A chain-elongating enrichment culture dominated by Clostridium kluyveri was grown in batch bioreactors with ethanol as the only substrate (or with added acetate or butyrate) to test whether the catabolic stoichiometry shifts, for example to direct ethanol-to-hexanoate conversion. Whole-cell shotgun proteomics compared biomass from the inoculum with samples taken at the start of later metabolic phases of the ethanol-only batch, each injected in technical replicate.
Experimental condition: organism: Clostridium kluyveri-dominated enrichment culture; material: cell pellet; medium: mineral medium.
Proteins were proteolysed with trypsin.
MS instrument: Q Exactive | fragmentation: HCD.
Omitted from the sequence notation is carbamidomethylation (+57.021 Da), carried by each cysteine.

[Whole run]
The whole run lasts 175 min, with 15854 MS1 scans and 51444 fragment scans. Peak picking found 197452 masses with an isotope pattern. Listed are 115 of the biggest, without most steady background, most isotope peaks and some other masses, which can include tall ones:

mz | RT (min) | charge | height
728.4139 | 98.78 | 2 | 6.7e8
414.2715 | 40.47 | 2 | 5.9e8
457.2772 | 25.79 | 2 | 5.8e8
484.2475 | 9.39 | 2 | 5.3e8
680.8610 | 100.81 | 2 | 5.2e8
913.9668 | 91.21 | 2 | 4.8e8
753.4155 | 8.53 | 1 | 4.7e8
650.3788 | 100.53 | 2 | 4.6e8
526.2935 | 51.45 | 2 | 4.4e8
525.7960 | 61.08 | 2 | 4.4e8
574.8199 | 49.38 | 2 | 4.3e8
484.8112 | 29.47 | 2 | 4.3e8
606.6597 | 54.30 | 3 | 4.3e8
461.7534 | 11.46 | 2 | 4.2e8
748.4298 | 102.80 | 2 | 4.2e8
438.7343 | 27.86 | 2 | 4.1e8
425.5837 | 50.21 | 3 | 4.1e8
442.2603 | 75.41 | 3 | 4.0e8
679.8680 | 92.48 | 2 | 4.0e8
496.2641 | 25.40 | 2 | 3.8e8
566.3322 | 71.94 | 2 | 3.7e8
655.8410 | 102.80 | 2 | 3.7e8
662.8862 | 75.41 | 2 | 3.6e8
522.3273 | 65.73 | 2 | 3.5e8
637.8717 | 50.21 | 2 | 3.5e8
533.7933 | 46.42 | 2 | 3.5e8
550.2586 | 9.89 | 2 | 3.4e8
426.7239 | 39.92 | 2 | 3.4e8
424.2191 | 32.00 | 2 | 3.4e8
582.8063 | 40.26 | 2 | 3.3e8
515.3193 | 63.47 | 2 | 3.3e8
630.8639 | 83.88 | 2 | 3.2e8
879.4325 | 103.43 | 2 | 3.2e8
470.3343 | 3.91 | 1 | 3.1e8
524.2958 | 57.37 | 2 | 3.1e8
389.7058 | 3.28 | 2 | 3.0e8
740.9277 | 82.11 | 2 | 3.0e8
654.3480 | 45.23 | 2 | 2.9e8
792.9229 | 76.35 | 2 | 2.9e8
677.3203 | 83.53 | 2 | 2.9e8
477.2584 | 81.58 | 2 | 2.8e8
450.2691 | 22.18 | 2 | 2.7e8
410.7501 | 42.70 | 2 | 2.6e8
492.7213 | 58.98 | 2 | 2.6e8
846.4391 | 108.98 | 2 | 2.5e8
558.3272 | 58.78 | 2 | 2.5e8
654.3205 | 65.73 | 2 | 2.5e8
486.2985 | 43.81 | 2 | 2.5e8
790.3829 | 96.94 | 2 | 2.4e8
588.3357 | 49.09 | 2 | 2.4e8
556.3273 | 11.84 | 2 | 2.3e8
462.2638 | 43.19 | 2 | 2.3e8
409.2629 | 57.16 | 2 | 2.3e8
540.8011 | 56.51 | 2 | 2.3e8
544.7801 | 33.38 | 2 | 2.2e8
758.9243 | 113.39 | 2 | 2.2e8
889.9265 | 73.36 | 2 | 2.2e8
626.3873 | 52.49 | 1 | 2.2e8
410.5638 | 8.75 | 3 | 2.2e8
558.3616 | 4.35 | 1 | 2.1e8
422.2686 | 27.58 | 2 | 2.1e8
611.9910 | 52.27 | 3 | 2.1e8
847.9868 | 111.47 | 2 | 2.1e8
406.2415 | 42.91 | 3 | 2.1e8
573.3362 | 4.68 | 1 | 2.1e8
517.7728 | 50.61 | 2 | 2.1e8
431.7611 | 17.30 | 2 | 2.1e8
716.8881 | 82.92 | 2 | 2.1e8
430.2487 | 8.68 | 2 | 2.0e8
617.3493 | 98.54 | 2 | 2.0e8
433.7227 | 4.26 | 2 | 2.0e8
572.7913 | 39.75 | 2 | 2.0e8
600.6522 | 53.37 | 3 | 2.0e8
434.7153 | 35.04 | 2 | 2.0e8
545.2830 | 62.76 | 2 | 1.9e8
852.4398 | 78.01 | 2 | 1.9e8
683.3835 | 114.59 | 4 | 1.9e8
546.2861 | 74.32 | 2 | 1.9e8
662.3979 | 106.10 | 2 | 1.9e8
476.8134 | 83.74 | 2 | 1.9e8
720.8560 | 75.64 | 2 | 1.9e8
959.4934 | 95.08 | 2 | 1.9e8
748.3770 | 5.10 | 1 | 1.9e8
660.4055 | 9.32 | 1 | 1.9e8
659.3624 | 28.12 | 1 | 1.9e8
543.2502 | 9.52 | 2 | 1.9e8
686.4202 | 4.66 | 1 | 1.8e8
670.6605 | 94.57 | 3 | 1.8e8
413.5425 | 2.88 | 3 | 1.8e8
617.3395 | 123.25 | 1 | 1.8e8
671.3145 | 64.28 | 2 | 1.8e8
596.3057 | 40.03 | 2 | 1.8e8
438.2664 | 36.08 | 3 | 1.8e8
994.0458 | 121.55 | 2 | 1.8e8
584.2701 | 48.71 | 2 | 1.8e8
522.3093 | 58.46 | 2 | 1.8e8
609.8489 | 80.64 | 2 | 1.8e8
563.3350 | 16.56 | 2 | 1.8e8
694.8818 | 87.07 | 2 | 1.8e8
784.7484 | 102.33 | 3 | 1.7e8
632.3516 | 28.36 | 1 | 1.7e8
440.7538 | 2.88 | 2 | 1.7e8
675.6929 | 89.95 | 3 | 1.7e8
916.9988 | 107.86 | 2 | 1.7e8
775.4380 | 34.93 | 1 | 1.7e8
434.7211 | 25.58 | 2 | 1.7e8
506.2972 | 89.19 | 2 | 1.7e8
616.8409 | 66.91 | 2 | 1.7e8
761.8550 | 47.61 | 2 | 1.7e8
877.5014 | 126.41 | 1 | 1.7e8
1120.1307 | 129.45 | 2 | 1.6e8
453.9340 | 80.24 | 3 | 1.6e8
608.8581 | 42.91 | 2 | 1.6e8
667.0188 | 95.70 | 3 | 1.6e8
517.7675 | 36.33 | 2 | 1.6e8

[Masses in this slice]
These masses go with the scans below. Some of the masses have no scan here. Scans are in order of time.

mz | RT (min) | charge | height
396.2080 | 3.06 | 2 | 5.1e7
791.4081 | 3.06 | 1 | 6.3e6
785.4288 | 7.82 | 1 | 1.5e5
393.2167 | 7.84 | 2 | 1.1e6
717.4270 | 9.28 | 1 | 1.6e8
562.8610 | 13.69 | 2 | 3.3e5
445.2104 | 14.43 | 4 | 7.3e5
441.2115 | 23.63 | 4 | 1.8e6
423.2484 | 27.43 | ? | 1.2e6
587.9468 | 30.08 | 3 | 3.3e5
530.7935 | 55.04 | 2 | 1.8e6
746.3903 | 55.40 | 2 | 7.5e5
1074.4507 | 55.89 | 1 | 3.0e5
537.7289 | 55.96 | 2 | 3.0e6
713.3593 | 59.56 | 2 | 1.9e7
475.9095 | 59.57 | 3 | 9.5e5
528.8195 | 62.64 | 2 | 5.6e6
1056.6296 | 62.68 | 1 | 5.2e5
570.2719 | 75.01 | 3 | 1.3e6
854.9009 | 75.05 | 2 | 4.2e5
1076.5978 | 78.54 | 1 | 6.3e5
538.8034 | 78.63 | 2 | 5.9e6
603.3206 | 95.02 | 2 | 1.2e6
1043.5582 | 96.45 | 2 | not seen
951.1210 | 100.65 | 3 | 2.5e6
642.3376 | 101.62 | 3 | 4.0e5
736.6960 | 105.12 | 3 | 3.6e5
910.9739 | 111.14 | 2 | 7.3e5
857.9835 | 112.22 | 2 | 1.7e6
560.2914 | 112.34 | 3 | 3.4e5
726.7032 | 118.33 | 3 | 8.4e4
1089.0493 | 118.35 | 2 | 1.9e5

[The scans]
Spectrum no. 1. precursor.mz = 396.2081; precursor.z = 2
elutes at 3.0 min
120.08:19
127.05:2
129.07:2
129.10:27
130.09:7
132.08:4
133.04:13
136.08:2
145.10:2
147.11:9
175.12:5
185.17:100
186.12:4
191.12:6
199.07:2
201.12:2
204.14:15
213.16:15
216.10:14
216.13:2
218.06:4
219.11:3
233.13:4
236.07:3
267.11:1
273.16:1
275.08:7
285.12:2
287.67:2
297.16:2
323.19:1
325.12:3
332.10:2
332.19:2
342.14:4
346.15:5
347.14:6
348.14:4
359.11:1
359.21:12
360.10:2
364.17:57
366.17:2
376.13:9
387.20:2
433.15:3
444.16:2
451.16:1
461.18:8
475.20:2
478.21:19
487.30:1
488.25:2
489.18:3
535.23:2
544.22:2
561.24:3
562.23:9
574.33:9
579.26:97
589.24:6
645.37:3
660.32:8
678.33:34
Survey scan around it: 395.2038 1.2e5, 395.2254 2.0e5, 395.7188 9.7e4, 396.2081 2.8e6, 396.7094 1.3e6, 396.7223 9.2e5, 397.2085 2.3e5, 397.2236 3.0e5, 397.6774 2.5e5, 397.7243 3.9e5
Match: IVTNCGK - 98%
Fragment annotation: 147.11 [y1]; 204.14 [y2]; 364.17 [y3]; 478.21 [y4]; 579.26 [y5]; 678.33 [y6]; 213.16 [b2]; 129.10 [y1-H2O]; 130.09 [y1-NH3]; 186.12 [y2-H2O]; 346.15 [y3-H2O]; 347.14 [y3-NH3]; 461.18 [y4-NH3]; 561.24 [y5-H2O]; 562.23 [y5-NH3]; 660.32 [y6-H2O]; 185.17 [a2]; 387.20 [prec-H2O++]; 201.12 [int VT]; 216.10 [int TN]; 218.06 [int CG]; 275.08 [int NC]; 332.10 [int NCG]; 376.13 [int TNC]; 433.15 [int TNCG]; 475.20 [int VTNC]; 133.04 [Imm-C(cam)]

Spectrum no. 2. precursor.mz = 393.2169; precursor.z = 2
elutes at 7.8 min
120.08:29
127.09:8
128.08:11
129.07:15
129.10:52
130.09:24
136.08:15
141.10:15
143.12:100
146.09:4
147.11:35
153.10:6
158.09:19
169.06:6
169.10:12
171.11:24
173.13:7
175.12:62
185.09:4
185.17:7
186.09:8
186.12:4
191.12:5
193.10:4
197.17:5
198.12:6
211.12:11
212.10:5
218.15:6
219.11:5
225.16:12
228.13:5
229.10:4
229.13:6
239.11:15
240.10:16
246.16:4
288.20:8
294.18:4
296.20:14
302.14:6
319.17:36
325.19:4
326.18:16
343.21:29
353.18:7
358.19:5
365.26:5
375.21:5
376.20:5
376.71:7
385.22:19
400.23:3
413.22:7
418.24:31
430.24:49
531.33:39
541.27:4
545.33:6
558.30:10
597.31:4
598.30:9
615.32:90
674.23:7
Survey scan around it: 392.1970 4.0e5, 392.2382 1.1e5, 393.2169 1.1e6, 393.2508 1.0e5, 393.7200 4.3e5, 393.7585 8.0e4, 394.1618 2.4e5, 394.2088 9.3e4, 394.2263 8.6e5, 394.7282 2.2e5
Match: GLGQSPAR - 99%
Fragment annotation: 175.12 [y1]; 246.16 [y2]; 343.21 [y3]; 430.24 [y4]; 558.30 [y5]; 615.32 [y6]; 171.11 [b2]; 228.13 [b3]; 158.09 [y1-NH3]; 229.13 [y2-NH3]; 326.18 [y3-NH3]; 413.22 [y4-NH3]; 541.27 [y5-NH3]; 597.31 [y6-H2O]; 598.30 [y6-NH3]; 153.10 [b2-H2O]; 143.12 [a2]; 141.10 [int PA-CO]; 169.10 [int PA]; 185.09 [int SP]; 186.09 [int GQ]

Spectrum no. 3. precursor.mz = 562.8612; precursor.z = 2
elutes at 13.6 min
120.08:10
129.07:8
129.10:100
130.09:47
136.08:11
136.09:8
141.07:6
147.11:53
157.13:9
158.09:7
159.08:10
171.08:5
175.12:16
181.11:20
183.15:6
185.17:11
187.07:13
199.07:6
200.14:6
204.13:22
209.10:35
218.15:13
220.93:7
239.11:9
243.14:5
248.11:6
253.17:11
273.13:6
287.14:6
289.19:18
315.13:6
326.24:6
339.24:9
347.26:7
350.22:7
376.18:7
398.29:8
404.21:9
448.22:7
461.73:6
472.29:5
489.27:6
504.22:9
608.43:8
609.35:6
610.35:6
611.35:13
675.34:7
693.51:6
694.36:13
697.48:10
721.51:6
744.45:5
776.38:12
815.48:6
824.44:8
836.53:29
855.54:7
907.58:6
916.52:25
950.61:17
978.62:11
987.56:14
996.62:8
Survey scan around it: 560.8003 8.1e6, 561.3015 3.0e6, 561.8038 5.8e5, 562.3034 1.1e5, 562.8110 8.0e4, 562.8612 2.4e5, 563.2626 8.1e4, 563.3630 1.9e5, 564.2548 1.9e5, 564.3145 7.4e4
Match: IRKPLIDAAK - 99%
Fragment annotation: 147.11 [y1]; 218.15 [y2]; 289.19 [y3]; 404.21 [y4]; 855.54 [y8]; 398.29 [b3]; 608.43 [b5]; 721.51 [b6]; 836.53 [b7]; 907.58 [b8]; 978.62 [b9]; 129.10 [y1-H2O]; 130.09 [y1-NH3]; 200.14 [y2-H2O]; 253.17 [b2-NH3]; 693.51 [a6]; 950.61 [a9]; 339.24 [int KPL]
Apparently also in the isolation window: VLHTGEIGDGK [z=2] - 204.13 [y2]; 350.22 [b3]; 376.18 [y4]; 675.34 [y7]; 776.38 [y8]

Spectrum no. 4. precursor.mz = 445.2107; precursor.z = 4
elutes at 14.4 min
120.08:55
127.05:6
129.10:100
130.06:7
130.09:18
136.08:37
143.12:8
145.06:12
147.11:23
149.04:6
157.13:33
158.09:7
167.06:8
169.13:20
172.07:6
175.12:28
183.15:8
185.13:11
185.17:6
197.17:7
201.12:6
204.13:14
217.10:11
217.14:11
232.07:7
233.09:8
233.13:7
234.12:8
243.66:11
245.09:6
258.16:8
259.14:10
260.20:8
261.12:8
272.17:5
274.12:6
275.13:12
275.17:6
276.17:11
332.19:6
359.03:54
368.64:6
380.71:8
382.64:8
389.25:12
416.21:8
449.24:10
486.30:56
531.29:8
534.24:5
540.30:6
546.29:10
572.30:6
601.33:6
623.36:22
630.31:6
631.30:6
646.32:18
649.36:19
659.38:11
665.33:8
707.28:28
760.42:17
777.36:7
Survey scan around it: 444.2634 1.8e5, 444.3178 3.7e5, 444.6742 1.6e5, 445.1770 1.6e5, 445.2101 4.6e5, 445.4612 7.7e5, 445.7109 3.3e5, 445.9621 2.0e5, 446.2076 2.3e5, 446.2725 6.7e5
Match: SGN[Deamidated]FNNM[Oxidation]VHHHPITR - 30%; SGNFN[Deamidated]NM[Oxidation]VHHHPITR - 30%; SGNFNN[Deamidated]M[Oxidation]VHHHPITR - 25%
Fragment annotation, assuming the first: 175.12 [y1]; 276.17 [y2]; 389.25 [y3]; 486.30 [y4]; 243.66 [y4++]; 623.36 [y5]; 760.42 [y6]; 380.71 [y6++]; 449.24 [y7++]; 572.30 [y9++]; 145.06 [b2]; 158.09 [y1-NH3]; 258.16 [y2-H2O]; 259.14 [y2-NH3]; 540.30 [y9-CH4SO++]; 127.05 [b2-H2O]; 120.08 [Imm-F]

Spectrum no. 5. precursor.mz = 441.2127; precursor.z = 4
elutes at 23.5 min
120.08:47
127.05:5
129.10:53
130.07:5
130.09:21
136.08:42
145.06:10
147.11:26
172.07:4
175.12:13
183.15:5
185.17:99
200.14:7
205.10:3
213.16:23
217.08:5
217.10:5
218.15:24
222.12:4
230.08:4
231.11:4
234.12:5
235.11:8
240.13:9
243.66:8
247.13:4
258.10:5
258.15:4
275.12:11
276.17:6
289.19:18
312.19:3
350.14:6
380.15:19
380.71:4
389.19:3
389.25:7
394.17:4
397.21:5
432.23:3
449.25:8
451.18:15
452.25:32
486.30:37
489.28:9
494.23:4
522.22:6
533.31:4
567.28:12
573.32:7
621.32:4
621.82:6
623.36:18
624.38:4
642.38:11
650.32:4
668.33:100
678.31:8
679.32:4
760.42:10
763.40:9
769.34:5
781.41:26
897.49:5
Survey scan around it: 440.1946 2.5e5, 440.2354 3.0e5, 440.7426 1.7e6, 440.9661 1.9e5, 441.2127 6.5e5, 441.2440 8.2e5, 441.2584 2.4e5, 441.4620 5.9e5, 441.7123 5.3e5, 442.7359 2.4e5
Match: SGN[Deamidated]FNNMVHHHPITR - 30%; SGNFN[Deamidated]NMVHHHPITR - 30%; SGNFNN[Deamidated]MVHHHPITR - 15%; SGNFNNMVHHHPITR via the M+1 peak - 10%
Fragment annotation, assuming the first: 175.12 [y1]; 276.17 [y2]; 389.25 [y3]; 486.30 [y4]; 243.66 [y4++]; 623.36 [y5]; 312.19 [y5++]; 760.42 [y6]; 380.71 [y6++]; 897.49 [y7]; 449.25 [y7++]; 621.32 [y10++]; 145.06 [b2]; 127.05 [b2-H2O]; 120.08 [Imm-F]

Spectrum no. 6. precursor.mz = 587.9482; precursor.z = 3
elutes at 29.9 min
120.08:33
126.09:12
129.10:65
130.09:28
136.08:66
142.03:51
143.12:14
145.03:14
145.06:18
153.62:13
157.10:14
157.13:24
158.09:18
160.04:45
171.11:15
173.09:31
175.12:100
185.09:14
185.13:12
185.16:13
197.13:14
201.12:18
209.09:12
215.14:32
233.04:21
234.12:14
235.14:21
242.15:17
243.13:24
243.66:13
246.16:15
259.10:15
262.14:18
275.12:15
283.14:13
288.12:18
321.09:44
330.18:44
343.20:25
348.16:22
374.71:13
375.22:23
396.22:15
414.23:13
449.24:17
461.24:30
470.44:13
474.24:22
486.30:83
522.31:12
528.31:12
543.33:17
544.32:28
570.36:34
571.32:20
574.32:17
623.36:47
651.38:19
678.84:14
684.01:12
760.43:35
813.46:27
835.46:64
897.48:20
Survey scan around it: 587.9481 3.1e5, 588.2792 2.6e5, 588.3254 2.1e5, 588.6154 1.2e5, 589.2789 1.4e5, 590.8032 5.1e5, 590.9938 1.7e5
Match: SGNFNN[Deamidated]MVHHHPITR - 45%; SGNFN[Deamidated]NMVHHHPITR - 40%
Fragment annotation, assuming the first: 175.12 [y1]; 486.30 [y4]; 243.66 [y4++]; 623.36 [y5]; 760.43 [y6]; 897.48 [y7]; 449.24 [y7++]; 678.84 [y11++]; 145.06 [b2]; 259.10 [b3]; 158.09 [y1-NH3]; 235.14 [y4-NH3++]; 120.08 [Imm-F]

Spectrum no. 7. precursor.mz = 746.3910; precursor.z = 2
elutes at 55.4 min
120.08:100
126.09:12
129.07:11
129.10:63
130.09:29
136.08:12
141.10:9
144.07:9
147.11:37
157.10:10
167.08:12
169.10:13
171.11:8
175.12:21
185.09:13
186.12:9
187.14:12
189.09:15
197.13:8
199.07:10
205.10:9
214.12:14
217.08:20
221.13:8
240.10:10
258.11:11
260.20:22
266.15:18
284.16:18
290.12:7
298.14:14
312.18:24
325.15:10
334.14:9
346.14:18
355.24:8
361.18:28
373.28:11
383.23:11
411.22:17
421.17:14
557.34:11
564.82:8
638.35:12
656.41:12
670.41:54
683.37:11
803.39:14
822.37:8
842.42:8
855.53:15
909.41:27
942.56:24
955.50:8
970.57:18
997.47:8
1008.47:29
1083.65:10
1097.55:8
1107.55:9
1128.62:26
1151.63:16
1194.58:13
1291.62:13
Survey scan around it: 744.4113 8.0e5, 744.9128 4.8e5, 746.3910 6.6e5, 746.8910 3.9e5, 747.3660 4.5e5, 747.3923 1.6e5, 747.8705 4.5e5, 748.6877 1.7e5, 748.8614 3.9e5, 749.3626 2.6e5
Match: DTFGESGKPAELLK - 99%
Fragment annotation: 147.11 [y1]; 260.20 [y2]; 373.28 [y3]; 670.41 [y6]; 855.53 [y8]; 942.56 [y9]; 1128.62 [y11]; 564.82 [y11++]; 638.35 [y12++]; 217.08 [b2]; 421.17 [b4]; 822.37 [b8]; 129.10 [y1-H2O]; 130.09 [y1-NH3]; 199.07 [b2-H2O]; 346.14 [b3-H2O]; 189.09 [a2]; 298.14 [int PAE]; 334.14 [int FGE]; 411.22 [int PAEL]; 120.08 [Imm-F]

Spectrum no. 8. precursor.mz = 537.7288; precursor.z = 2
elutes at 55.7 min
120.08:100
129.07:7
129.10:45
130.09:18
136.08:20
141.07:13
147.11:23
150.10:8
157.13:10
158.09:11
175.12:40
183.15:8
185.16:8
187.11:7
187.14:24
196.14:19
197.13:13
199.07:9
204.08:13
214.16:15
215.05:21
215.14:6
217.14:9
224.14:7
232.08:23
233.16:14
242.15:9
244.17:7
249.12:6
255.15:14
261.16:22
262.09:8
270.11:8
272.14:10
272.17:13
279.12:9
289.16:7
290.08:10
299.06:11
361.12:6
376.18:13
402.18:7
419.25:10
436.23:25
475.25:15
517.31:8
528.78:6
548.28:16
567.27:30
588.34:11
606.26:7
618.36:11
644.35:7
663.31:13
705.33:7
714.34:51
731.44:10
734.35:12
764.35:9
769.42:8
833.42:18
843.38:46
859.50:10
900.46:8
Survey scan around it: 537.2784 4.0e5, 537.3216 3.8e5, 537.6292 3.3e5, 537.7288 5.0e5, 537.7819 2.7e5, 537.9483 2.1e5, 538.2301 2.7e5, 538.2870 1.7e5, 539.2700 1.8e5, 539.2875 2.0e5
Match: ACEFMFNR - 99%
Fragment annotation: 175.12 [y1]; 289.16 [y2]; 436.23 [y3]; 567.27 [y4]; 714.34 [y5]; 843.38 [y6]; 232.08 [b2]; 361.12 [b3]; 158.09 [y1-NH3]; 204.08 [a2]; 120.08 [Imm-F]

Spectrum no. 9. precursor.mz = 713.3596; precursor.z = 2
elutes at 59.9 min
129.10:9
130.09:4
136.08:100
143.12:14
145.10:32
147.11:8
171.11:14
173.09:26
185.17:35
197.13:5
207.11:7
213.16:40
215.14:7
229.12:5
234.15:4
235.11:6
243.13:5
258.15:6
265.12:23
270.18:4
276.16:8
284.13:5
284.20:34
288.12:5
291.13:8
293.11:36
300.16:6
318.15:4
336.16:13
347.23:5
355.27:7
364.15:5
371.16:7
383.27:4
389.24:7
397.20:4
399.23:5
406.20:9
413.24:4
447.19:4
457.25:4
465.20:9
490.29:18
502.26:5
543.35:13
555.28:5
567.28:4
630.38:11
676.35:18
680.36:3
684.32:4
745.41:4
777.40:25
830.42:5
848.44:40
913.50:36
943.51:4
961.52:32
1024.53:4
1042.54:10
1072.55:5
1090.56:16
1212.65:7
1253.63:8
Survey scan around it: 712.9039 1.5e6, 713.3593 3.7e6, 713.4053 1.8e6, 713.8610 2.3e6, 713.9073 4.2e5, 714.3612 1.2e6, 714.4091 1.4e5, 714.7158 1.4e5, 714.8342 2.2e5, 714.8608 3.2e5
Match: TAYELATGETLQ[Deamidated]K - 99%
Fragment annotation: 147.11 [y1]; 276.16 [y2]; 389.24 [y3]; 490.29 [y4]; 676.35 [y6]; 777.40 [y7]; 848.44 [y8]; 961.52 [y9]; 1090.56 [y10]; 1253.63 [y11]; 173.09 [b2]; 336.16 [b3]; 465.20 [b4]; 129.10 [y1-H2O]; 130.09 [y1-NH3]; 258.15 [y2-H2O]; 830.42 [y8-H2O]; 943.51 [y9-H2O]; 1072.55 [y10-H2O]; 318.15 [b3-H2O]; 447.19 [b4-H2O]; 145.10 [a2]; 197.13 [int TL-H2O]; 207.11 [int AY-CO]; 215.14 [int TL]; 235.11 [int AY]; 243.13 [int EL]; 265.12 [int YE-CO]; 288.12 [int TGE]; 293.11 [int YE]; 364.15 [int AYE]; 406.20 [int YEL]; 136.08 [Imm-Y]

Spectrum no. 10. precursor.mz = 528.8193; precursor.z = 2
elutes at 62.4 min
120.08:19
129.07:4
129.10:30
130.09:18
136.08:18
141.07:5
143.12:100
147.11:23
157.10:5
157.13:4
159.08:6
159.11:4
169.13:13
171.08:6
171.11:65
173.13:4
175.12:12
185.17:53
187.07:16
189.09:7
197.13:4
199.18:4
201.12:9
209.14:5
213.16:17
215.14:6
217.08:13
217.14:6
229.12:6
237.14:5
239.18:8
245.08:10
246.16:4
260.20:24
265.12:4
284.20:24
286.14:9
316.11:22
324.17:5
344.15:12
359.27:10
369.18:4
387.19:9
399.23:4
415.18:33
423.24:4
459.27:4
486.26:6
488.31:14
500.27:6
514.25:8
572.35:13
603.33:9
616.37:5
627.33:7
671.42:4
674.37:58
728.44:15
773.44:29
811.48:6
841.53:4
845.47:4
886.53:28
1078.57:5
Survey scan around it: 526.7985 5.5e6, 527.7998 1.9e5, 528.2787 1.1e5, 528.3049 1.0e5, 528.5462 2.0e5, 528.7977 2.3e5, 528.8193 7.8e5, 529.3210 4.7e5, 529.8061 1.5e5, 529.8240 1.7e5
Match: AVLVADEVLK - 99%
Fragment annotation: 147.11 [y1]; 260.20 [y2]; 359.27 [y3]; 488.31 [y4]; 603.33 [y5]; 674.37 [y6]; 773.44 [y7]; 886.53 [y8]; 171.11 [b2]; 284.20 [b3]; 129.10 [y1-H2O]; 130.09 [y1-NH3]; 143.12 [a2]; 159.08 [int AD-CO]; 185.17 [int VL-CO]; 187.07 [int AD]; 201.12 [int EV-CO]; 213.16 [int VL]; 217.08 [int DE-CO]; 229.12 [int EV]; 245.08 [int DE]; 286.14 [int VAD]; 316.11 [int ADE]; 344.15 [int DEV]; 399.23 [int LVAD]; 415.18 [int VADE]

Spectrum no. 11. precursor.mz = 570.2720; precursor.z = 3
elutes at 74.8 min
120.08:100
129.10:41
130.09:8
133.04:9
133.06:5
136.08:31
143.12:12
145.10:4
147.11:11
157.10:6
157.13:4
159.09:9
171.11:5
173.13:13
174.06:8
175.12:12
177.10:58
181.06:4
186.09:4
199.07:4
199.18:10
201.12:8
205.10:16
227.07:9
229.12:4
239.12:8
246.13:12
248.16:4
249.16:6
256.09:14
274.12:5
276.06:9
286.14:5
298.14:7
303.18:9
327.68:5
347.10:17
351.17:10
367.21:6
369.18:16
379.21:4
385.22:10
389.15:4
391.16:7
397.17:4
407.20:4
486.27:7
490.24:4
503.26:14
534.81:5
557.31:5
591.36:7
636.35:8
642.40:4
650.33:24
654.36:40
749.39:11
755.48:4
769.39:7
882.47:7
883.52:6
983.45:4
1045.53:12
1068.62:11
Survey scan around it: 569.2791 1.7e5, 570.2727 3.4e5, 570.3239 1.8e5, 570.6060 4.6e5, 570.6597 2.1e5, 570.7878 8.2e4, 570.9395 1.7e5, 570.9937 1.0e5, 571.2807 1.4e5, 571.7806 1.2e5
Match: GFADCIYLDPATHTK - 99%
Fragment annotation: 147.11 [y1]; 248.16 [y2]; 385.22 [y3]; 557.31 [y5]; 654.36 [y6]; 327.68 [y6++]; 769.39 [y7]; 882.47 [y8]; 1045.53 [y9]; 205.10 [b2]; 391.16 [b4]; 129.10 [y1-H2O]; 130.09 [y1-NH3]; 367.21 [y3-H2O]; 636.35 [y6-H2O]; 177.10 [a2]; 201.12 [int LD-CO]; 229.12 [int LD]; 239.12 [int TH]; 246.13 [int CI-CO]; 274.12 [int CI]; 276.06 [int DC]; 347.10 [int ADC]; 389.15 [int DCI]; 407.20 [int PATH]; 120.08 [Imm-F]; 133.04 [Imm-C(cam)]; 136.08 [Imm-Y]

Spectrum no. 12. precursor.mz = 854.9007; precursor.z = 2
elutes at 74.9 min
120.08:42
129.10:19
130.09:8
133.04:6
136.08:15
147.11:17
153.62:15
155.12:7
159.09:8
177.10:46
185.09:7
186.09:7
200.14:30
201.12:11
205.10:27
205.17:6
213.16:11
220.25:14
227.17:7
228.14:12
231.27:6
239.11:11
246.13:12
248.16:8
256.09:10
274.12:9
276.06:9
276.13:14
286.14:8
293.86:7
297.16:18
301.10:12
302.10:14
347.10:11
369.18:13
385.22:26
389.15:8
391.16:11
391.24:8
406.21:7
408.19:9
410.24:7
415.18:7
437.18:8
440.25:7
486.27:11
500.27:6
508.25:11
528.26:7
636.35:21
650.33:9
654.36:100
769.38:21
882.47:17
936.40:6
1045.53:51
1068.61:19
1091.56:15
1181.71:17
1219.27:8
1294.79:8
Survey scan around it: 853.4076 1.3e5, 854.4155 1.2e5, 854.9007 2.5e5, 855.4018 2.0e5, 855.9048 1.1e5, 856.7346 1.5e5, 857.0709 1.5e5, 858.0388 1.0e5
The same neutral mass as scan 11, at another charge and at about the same time. The peaks in common include scan 11's b4, y1, y2, y3, y6, y7, y8 and y9.
Match: GFADCIYLDPATHTK - 99%
Fragment annotation: 147.11 [y1]; 248.16 [y2]; 385.22 [y3]; 654.36 [y6]; 769.38 [y7]; 882.47 [y8]; 1045.53 [y9]; 205.10 [b2]; 276.13 [b3]; 391.16 [b4]; 129.10 [y1-H2O]; 130.09 [y1-NH3]; 636.35 [y6-H2O]; 177.10 [a2]; 239.11 [int TH]; 246.13 [int CI-CO]; 274.12 [int CI]; 276.06 [int DC]; 347.10 [int ADC]; 389.15 [int DCI]; 437.18 [int CIY]; 508.25 [int PATHT]; 120.08 [Imm-F]; 133.04 [Imm-C(cam)]; 136.08 [Imm-Y]

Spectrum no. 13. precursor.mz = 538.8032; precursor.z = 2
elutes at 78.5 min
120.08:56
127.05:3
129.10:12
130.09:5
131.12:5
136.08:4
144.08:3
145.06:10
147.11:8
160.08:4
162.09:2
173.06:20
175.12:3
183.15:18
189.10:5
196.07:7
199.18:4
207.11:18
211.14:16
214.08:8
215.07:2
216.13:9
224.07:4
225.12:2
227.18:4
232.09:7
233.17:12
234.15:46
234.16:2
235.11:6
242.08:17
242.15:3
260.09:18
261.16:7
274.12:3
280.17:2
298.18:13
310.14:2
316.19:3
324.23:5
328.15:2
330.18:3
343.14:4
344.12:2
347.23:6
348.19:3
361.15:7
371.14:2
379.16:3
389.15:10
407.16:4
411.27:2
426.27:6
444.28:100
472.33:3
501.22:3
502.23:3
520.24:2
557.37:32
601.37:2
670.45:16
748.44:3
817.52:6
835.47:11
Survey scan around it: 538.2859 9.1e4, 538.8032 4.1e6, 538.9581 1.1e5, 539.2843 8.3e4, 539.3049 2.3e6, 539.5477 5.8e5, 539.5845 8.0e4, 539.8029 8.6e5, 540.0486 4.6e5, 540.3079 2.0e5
Match: DGSFIIPISK - 99%
Fragment annotation: 147.11 [y1]; 234.15 [y2]; 347.23 [y3]; 444.28 [y4]; 557.37 [y5]; 670.45 [y6]; 817.52 [y7]; 173.06 [b2]; 260.09 [b3]; 407.16 [b4]; 520.24 [b5]; 129.10 [y1-H2O]; 130.09 [y1-NH3]; 216.13 [y2-H2O]; 426.27 [y4-H2O]; 242.08 [b3-H2O]; 389.15 [b4-H2O]; 502.23 [b5-H2O]; 145.06 [a2]; 232.09 [a3]; 379.16 [a4]; 183.15 [int IP-CO]; 199.18 [int II-CO]; 207.11 [int SF-CO]; 211.14 [int IP]; 227.18 [int II]; 233.17 [int FI-CO]; 235.11 [int SF]; 261.16 [int FI]; 280.17 [int PIS-H2O]; 298.18 [int PIS]; 324.23 [int IIP]; 330.18 [int SFI-H2O]; 348.19 [int SFI]; 120.08 [Imm-F]

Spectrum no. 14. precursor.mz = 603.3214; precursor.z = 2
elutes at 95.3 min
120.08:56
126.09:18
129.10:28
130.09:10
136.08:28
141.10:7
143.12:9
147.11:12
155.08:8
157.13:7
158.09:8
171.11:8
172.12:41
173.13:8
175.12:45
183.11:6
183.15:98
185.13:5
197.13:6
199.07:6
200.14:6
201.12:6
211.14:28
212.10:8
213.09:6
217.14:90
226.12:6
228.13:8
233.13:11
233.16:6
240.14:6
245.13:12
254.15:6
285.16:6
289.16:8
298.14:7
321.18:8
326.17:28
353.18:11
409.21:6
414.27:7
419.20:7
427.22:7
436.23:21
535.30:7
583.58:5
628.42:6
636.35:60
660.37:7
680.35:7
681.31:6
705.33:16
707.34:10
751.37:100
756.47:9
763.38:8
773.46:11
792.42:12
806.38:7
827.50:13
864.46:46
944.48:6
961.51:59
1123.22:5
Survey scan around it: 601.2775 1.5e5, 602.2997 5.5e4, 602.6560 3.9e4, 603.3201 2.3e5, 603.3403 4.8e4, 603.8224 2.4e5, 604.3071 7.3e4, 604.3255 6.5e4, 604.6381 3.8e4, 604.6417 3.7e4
Match: MLPLDTVFNR - 99%
Fragment annotation: 175.12 [y1]; 289.16 [y2]; 436.23 [y3]; 535.30 [y4]; 636.35 [y5]; 751.37 [y6]; 864.46 [y7]; 961.51 [y8]; 245.13 [b2]; 158.09 [y1-NH3]; 419.20 [y3-NH3]; 944.48 [y8-NH3]; 217.14 [a2]; 173.13 [int TV-CO]; 183.11 [int TV-H2O]; 183.15 [int LP-CO]; 201.12 [int TV]; 211.14 [int LP]; 326.17 [int PLD]; 120.08 [Imm-F]

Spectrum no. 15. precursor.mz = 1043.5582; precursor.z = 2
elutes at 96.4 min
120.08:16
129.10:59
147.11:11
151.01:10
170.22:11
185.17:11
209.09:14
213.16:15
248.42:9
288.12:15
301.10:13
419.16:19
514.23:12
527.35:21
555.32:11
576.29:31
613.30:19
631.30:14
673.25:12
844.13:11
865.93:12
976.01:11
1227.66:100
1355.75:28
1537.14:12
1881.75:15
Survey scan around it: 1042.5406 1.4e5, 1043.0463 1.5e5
Match: no reliable match

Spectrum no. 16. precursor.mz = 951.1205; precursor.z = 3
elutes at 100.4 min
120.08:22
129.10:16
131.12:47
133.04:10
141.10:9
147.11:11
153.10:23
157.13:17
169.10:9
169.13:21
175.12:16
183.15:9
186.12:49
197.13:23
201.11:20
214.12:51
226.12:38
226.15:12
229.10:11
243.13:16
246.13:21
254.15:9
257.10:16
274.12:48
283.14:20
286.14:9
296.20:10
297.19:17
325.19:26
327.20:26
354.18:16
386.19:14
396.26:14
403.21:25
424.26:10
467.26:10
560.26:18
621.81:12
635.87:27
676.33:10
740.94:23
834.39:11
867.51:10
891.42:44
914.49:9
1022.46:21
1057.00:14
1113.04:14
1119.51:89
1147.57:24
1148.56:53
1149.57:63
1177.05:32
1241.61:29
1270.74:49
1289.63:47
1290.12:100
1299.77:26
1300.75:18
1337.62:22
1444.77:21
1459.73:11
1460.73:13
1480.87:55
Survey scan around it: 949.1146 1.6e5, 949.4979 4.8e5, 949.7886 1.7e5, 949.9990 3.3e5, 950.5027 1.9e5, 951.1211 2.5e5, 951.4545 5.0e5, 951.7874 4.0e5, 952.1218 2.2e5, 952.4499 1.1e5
Match: ICPQGAITARPYADFAPMGGTCIPMR - 90%
Fragment annotation: 175.12 [y1]; 403.21 [y3]; 676.33 [y5]; 834.39 [y7]; 891.42 [y8]; 1022.46 [y9]; 1119.51 [y10]; 560.26 [y10++]; 1337.62 [y12]; 1113.04 [y20++]; 1148.56 [y21++]; 1177.05 [y22++]; 1289.63 [y24++]; 274.12 [b2]; 386.19 [y3-NH3]; 246.13 [a2]; 283.14 [int PQG]; 354.18 [int PQGA]; 467.26 [int PQGAI]; 120.08 [Imm-F]; 133.04 [Imm-C(cam)]

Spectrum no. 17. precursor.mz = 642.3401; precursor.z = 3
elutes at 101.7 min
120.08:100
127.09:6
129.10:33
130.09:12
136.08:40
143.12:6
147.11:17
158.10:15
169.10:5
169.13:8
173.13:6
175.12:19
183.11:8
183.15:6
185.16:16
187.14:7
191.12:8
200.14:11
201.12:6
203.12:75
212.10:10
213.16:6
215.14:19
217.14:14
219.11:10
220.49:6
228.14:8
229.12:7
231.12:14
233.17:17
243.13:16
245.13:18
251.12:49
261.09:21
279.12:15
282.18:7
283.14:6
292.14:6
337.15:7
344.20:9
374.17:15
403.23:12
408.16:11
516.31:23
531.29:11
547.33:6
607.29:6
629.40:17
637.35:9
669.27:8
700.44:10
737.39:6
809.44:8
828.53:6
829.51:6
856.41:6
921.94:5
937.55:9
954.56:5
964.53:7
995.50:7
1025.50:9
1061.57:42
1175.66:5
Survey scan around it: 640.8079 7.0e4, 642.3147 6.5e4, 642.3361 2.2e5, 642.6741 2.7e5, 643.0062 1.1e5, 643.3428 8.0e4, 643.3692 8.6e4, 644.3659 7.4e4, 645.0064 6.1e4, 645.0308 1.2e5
Match: FMEIMVLPNINNAYKK - 90%
Fragment annotation: 147.11 [y1]; 737.39 [y6]; 964.53 [y8]; 1061.57 [y9]; 531.29 [y9++]; 279.12 [b2]; 408.16 [b3]; 129.10 [y1-H2O]; 130.09 [y1-NH3]; 251.12 [a2]; 344.20 [int IMV]; 374.17 [int MEI]; 120.08 [Imm-F]; 136.08 [Imm-Y]

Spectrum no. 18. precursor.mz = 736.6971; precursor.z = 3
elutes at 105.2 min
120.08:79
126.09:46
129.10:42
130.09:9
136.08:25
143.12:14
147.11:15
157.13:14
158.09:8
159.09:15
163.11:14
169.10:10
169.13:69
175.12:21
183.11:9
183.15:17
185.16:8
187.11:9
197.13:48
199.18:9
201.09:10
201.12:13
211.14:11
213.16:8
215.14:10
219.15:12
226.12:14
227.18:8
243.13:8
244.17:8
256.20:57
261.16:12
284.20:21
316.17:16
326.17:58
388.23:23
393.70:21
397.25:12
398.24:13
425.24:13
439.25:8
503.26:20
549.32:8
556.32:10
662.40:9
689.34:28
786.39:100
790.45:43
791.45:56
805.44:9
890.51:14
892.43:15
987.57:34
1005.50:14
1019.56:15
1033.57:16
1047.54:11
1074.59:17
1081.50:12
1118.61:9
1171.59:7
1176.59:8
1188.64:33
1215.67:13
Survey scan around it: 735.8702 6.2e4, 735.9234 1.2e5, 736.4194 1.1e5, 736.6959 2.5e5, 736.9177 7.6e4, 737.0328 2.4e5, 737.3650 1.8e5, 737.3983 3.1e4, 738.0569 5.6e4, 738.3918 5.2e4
Match: VSFFNKNEDLEVPWDNVR - 90%
Fragment annotation: 175.12 [y1]; 388.23 [y3]; 503.26 [y4]; 689.34 [y5]; 786.39 [y6]; 393.70 [y6++]; 187.11 [b2]; 1081.50 [b9]; 158.09 [y1-NH3]; 169.10 [b2-H2O]; 316.17 [b3-H2O]; 326.17 [int EVP]; 439.25 [int LEVP]; 120.08 [Imm-F]; 159.09 [Imm-W]

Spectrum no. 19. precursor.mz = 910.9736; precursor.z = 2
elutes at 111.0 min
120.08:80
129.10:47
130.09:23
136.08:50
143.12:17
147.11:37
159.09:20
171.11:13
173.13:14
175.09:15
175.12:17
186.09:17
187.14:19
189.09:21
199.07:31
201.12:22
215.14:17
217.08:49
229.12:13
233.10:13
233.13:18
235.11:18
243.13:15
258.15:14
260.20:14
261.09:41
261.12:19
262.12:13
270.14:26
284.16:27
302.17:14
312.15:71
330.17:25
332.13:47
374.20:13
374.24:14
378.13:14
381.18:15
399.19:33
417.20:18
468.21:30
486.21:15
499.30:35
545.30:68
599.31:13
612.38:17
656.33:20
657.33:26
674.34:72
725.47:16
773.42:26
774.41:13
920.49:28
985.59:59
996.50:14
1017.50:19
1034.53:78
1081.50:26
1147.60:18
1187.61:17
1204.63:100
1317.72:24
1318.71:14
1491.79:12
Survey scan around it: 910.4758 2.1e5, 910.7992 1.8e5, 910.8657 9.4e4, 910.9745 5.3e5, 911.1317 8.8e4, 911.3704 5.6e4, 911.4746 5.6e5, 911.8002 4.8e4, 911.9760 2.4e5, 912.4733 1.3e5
Match: DTLSSLGINFVEGNNLK - 99%
Fragment annotation: 147.11 [y1]; 260.20 [y2]; 374.24 [y3]; 545.30 [y5]; 773.42 [y7]; 920.49 [y8]; 1034.53 [y9]; 1204.63 [y11]; 1317.72 [y12]; 1491.79 [y14]; 217.08 [b2]; 330.17 [b3]; 417.20 [b4]; 674.34 [b7]; 1147.60 [b11]; 129.10 [y1-H2O]; 130.09 [y1-NH3]; 657.33 [y6-NH3]; 1017.50 [y9-NH3]; 1187.61 [y11-NH3]; 199.07 [b2-H2O]; 312.15 [b3-H2O]; 399.19 [b4-H2O]; 486.21 [b5-H2O]; 599.31 [b6-H2O]; 656.33 [b7-H2O]; 189.09 [a2]; 302.17 [a3]; 143.12 [int LG-CO]; 171.11 [int LG]; 173.13 [int LS-CO]; 187.14 [int TL-CO]; 201.12 [int LS]; 215.14 [int TL]; 229.12 [int VE]; 258.15 [int SLG]; 262.12 [int NF]; 120.08 [Imm-F]

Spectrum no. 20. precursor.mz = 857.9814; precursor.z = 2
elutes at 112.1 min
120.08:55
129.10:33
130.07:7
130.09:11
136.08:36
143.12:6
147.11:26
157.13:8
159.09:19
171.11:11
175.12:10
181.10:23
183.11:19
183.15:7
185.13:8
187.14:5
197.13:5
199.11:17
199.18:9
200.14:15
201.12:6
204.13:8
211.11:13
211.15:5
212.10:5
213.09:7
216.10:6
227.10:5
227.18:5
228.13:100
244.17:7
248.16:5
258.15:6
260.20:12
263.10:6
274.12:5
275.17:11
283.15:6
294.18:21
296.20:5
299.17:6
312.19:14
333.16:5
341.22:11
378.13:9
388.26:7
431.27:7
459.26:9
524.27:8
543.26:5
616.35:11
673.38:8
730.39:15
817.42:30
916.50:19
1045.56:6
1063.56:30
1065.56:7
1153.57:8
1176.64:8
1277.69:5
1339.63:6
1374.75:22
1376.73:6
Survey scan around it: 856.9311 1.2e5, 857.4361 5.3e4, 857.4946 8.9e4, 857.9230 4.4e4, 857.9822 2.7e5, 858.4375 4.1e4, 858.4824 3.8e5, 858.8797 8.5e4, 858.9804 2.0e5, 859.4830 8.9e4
Match: LNIPTIFVSGGPMLAGK - 99%
Fragment annotation: 147.11 [y1]; 204.13 [y2]; 275.17 [y3]; 388.26 [y4]; 616.35 [y6]; 673.38 [y7]; 730.39 [y8]; 817.42 [y9]; 916.50 [y10]; 1063.56 [y11]; 1176.64 [y12]; 1277.69 [y13]; 1374.75 [y14]; 228.13 [b2]; 341.22 [b3]; 129.10 [y1-H2O]; 130.09 [y1-NH3]; 258.15 [y3-NH3]; 1045.56 [y11-H2O]; 211.11 [b2-NH3]; 200.14 [a2]; 157.13 [int LA-CO]; 171.11 [int PT-CO]; 181.10 [int PT-H2O]; 183.15 [int IP-CO]; 185.13 [int LA]; 199.11 [int PT]; 211.15 [int IP]; 212.10 [int GGP]; 294.18 [int IPT-H2O]; 312.19 [int IPT]; 459.26 [int PTIF]; 120.08 [Imm-F]

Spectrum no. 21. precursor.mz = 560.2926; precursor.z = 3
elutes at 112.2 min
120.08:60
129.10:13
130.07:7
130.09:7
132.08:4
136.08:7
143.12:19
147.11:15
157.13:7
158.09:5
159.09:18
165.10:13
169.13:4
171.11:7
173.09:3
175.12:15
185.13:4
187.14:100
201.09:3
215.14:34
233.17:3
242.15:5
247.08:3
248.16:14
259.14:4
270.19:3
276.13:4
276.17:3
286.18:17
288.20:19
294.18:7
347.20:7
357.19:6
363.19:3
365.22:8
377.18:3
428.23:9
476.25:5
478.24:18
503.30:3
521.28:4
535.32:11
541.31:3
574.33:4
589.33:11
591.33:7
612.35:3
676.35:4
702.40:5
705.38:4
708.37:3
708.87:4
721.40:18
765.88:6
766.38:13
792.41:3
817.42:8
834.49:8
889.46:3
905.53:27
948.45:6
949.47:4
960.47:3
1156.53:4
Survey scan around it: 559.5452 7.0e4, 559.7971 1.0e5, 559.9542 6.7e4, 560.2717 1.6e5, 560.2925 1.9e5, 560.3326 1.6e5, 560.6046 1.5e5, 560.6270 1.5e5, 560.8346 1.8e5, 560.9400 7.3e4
Match: LFETLWPSMAISQR - 80%
Fragment annotation: 175.12 [y1]; 503.30 [y4]; 574.33 [y5]; 705.38 [y6]; 792.41 [y7]; 889.46 [y8]; 158.09 [y1-NH3]; 233.17 [a2]; 120.08 [Imm-F]; 159.09 [Imm-W]
Apparently also in the isolation window: TLALWGLAFK [z=2] - 147.11 [y1]; 215.14 [b2]; 286.18 [b3]; 294.18 [y2]; 365.22 [y3]; 535.32 [y5]; 721.40 [y6]; 834.49 [y7]; 905.53 [y8]

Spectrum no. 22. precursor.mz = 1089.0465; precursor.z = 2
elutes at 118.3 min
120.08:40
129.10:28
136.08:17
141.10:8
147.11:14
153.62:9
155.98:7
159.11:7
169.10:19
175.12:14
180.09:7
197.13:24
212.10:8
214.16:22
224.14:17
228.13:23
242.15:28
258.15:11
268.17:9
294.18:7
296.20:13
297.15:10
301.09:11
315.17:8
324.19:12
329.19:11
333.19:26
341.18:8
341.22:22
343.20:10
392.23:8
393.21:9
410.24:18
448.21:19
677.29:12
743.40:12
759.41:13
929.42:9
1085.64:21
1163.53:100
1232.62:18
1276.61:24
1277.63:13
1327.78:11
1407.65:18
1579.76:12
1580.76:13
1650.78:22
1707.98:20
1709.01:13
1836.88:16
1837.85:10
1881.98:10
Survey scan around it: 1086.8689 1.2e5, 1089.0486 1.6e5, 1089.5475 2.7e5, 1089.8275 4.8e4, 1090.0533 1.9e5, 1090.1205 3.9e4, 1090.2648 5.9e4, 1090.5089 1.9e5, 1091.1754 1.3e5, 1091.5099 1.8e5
Match: QLVSVATAMIPFLENDDASR - 99%
Fragment annotation: 175.12 [y1]; 333.19 [y3]; 448.21 [y4]; 677.29 [y6]; 1163.53 [y10]; 1276.61 [y11]; 1407.65 [y12]; 1579.76 [y14]; 1650.78 [y15]; 1836.88 [y17]; 242.15 [b2]; 341.22 [b3]; 224.14 [b2-H2O]; 324.19 [b3-NH3]; 410.24 [b4-H2O]; 214.16 [a2]; 258.15 [int SVA]; 343.20 [int VATA]; 120.08 [Imm-F]; 1580.76 [y14 13C]

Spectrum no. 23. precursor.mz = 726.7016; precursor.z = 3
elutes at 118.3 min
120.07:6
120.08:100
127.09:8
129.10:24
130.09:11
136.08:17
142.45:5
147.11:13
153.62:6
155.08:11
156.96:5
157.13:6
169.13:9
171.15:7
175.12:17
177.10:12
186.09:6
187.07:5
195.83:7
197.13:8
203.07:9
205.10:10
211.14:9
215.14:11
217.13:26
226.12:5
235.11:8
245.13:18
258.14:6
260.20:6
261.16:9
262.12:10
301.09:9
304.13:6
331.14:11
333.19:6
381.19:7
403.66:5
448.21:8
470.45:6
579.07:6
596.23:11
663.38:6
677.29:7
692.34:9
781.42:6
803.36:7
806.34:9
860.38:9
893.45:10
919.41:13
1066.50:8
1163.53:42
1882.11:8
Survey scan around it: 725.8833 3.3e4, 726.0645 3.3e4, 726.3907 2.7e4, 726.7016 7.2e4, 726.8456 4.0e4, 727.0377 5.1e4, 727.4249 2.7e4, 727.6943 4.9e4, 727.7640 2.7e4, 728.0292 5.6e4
Match: QLVSVATAMIPFLENDDASR via the M+1 peak - 90%
Fragment annotation: 175.12 [y1]; 333.19 [y3]; 448.21 [y4]; 677.29 [y6]; 806.34 [y7]; 403.66 [y7++]; 919.41 [y8]; 1066.50 [y9]; 1163.53 [y10]; 245.13 [y2-NH3]; 120.08 [Imm-F]

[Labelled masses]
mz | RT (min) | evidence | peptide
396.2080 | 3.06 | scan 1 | IVTNCGK
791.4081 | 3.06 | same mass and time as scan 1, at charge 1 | IVTNCGK
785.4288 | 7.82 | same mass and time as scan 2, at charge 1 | GLGQSPAR
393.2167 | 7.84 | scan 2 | GLGQSPAR
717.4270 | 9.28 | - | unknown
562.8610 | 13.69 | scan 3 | IRKPLIDAAK
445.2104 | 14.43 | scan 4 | SGN[Deamidated]FNNM[Oxidation]VHHHPITR (uncertain)
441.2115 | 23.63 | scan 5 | SGN[Deamidated]FNNMVHHHPITR (uncertain)
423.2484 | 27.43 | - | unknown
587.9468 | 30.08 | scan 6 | SGNFNN[Deamidated]MVHHHPITR (uncertain)
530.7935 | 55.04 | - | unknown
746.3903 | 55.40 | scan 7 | DTFGESGKPAELLK
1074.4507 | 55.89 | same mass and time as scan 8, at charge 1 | ACEFMFNR
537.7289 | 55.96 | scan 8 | ACEFMFNR
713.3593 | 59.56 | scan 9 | TAYELATGETLQ[Deamidated]K
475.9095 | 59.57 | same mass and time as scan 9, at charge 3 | TAYELATGETLQ[Deamidated]K
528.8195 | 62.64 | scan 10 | AVLVADEVLK
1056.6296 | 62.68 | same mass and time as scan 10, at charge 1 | AVLVADEVLK
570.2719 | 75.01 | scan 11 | GFADCIYLDPATHTK
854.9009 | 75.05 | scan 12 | GFADCIYLDPATHTK
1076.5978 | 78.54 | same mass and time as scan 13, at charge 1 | DGSFIIPISK
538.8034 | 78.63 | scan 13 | DGSFIIPISK
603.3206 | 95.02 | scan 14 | MLPLDTVFNR
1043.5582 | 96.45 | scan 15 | unknown
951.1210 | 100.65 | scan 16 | ICPQGAITARPYADFAPMGGTCIPMR
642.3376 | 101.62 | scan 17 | FMEIMVLPNINNAYKK
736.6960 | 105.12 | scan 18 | VSFFNKNEDLEVPWDNVR
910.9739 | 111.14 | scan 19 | DTLSSLGINFVEGNNLK
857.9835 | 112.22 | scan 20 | LNIPTIFVSGGPMLAGK
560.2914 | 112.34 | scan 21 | LFETLWPSMAISQR (uncertain)
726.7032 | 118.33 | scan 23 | QLVSVATAMIPFLENDDASR via the M+1 peak
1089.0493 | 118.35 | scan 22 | QLVSVATAMIPFLENDDASR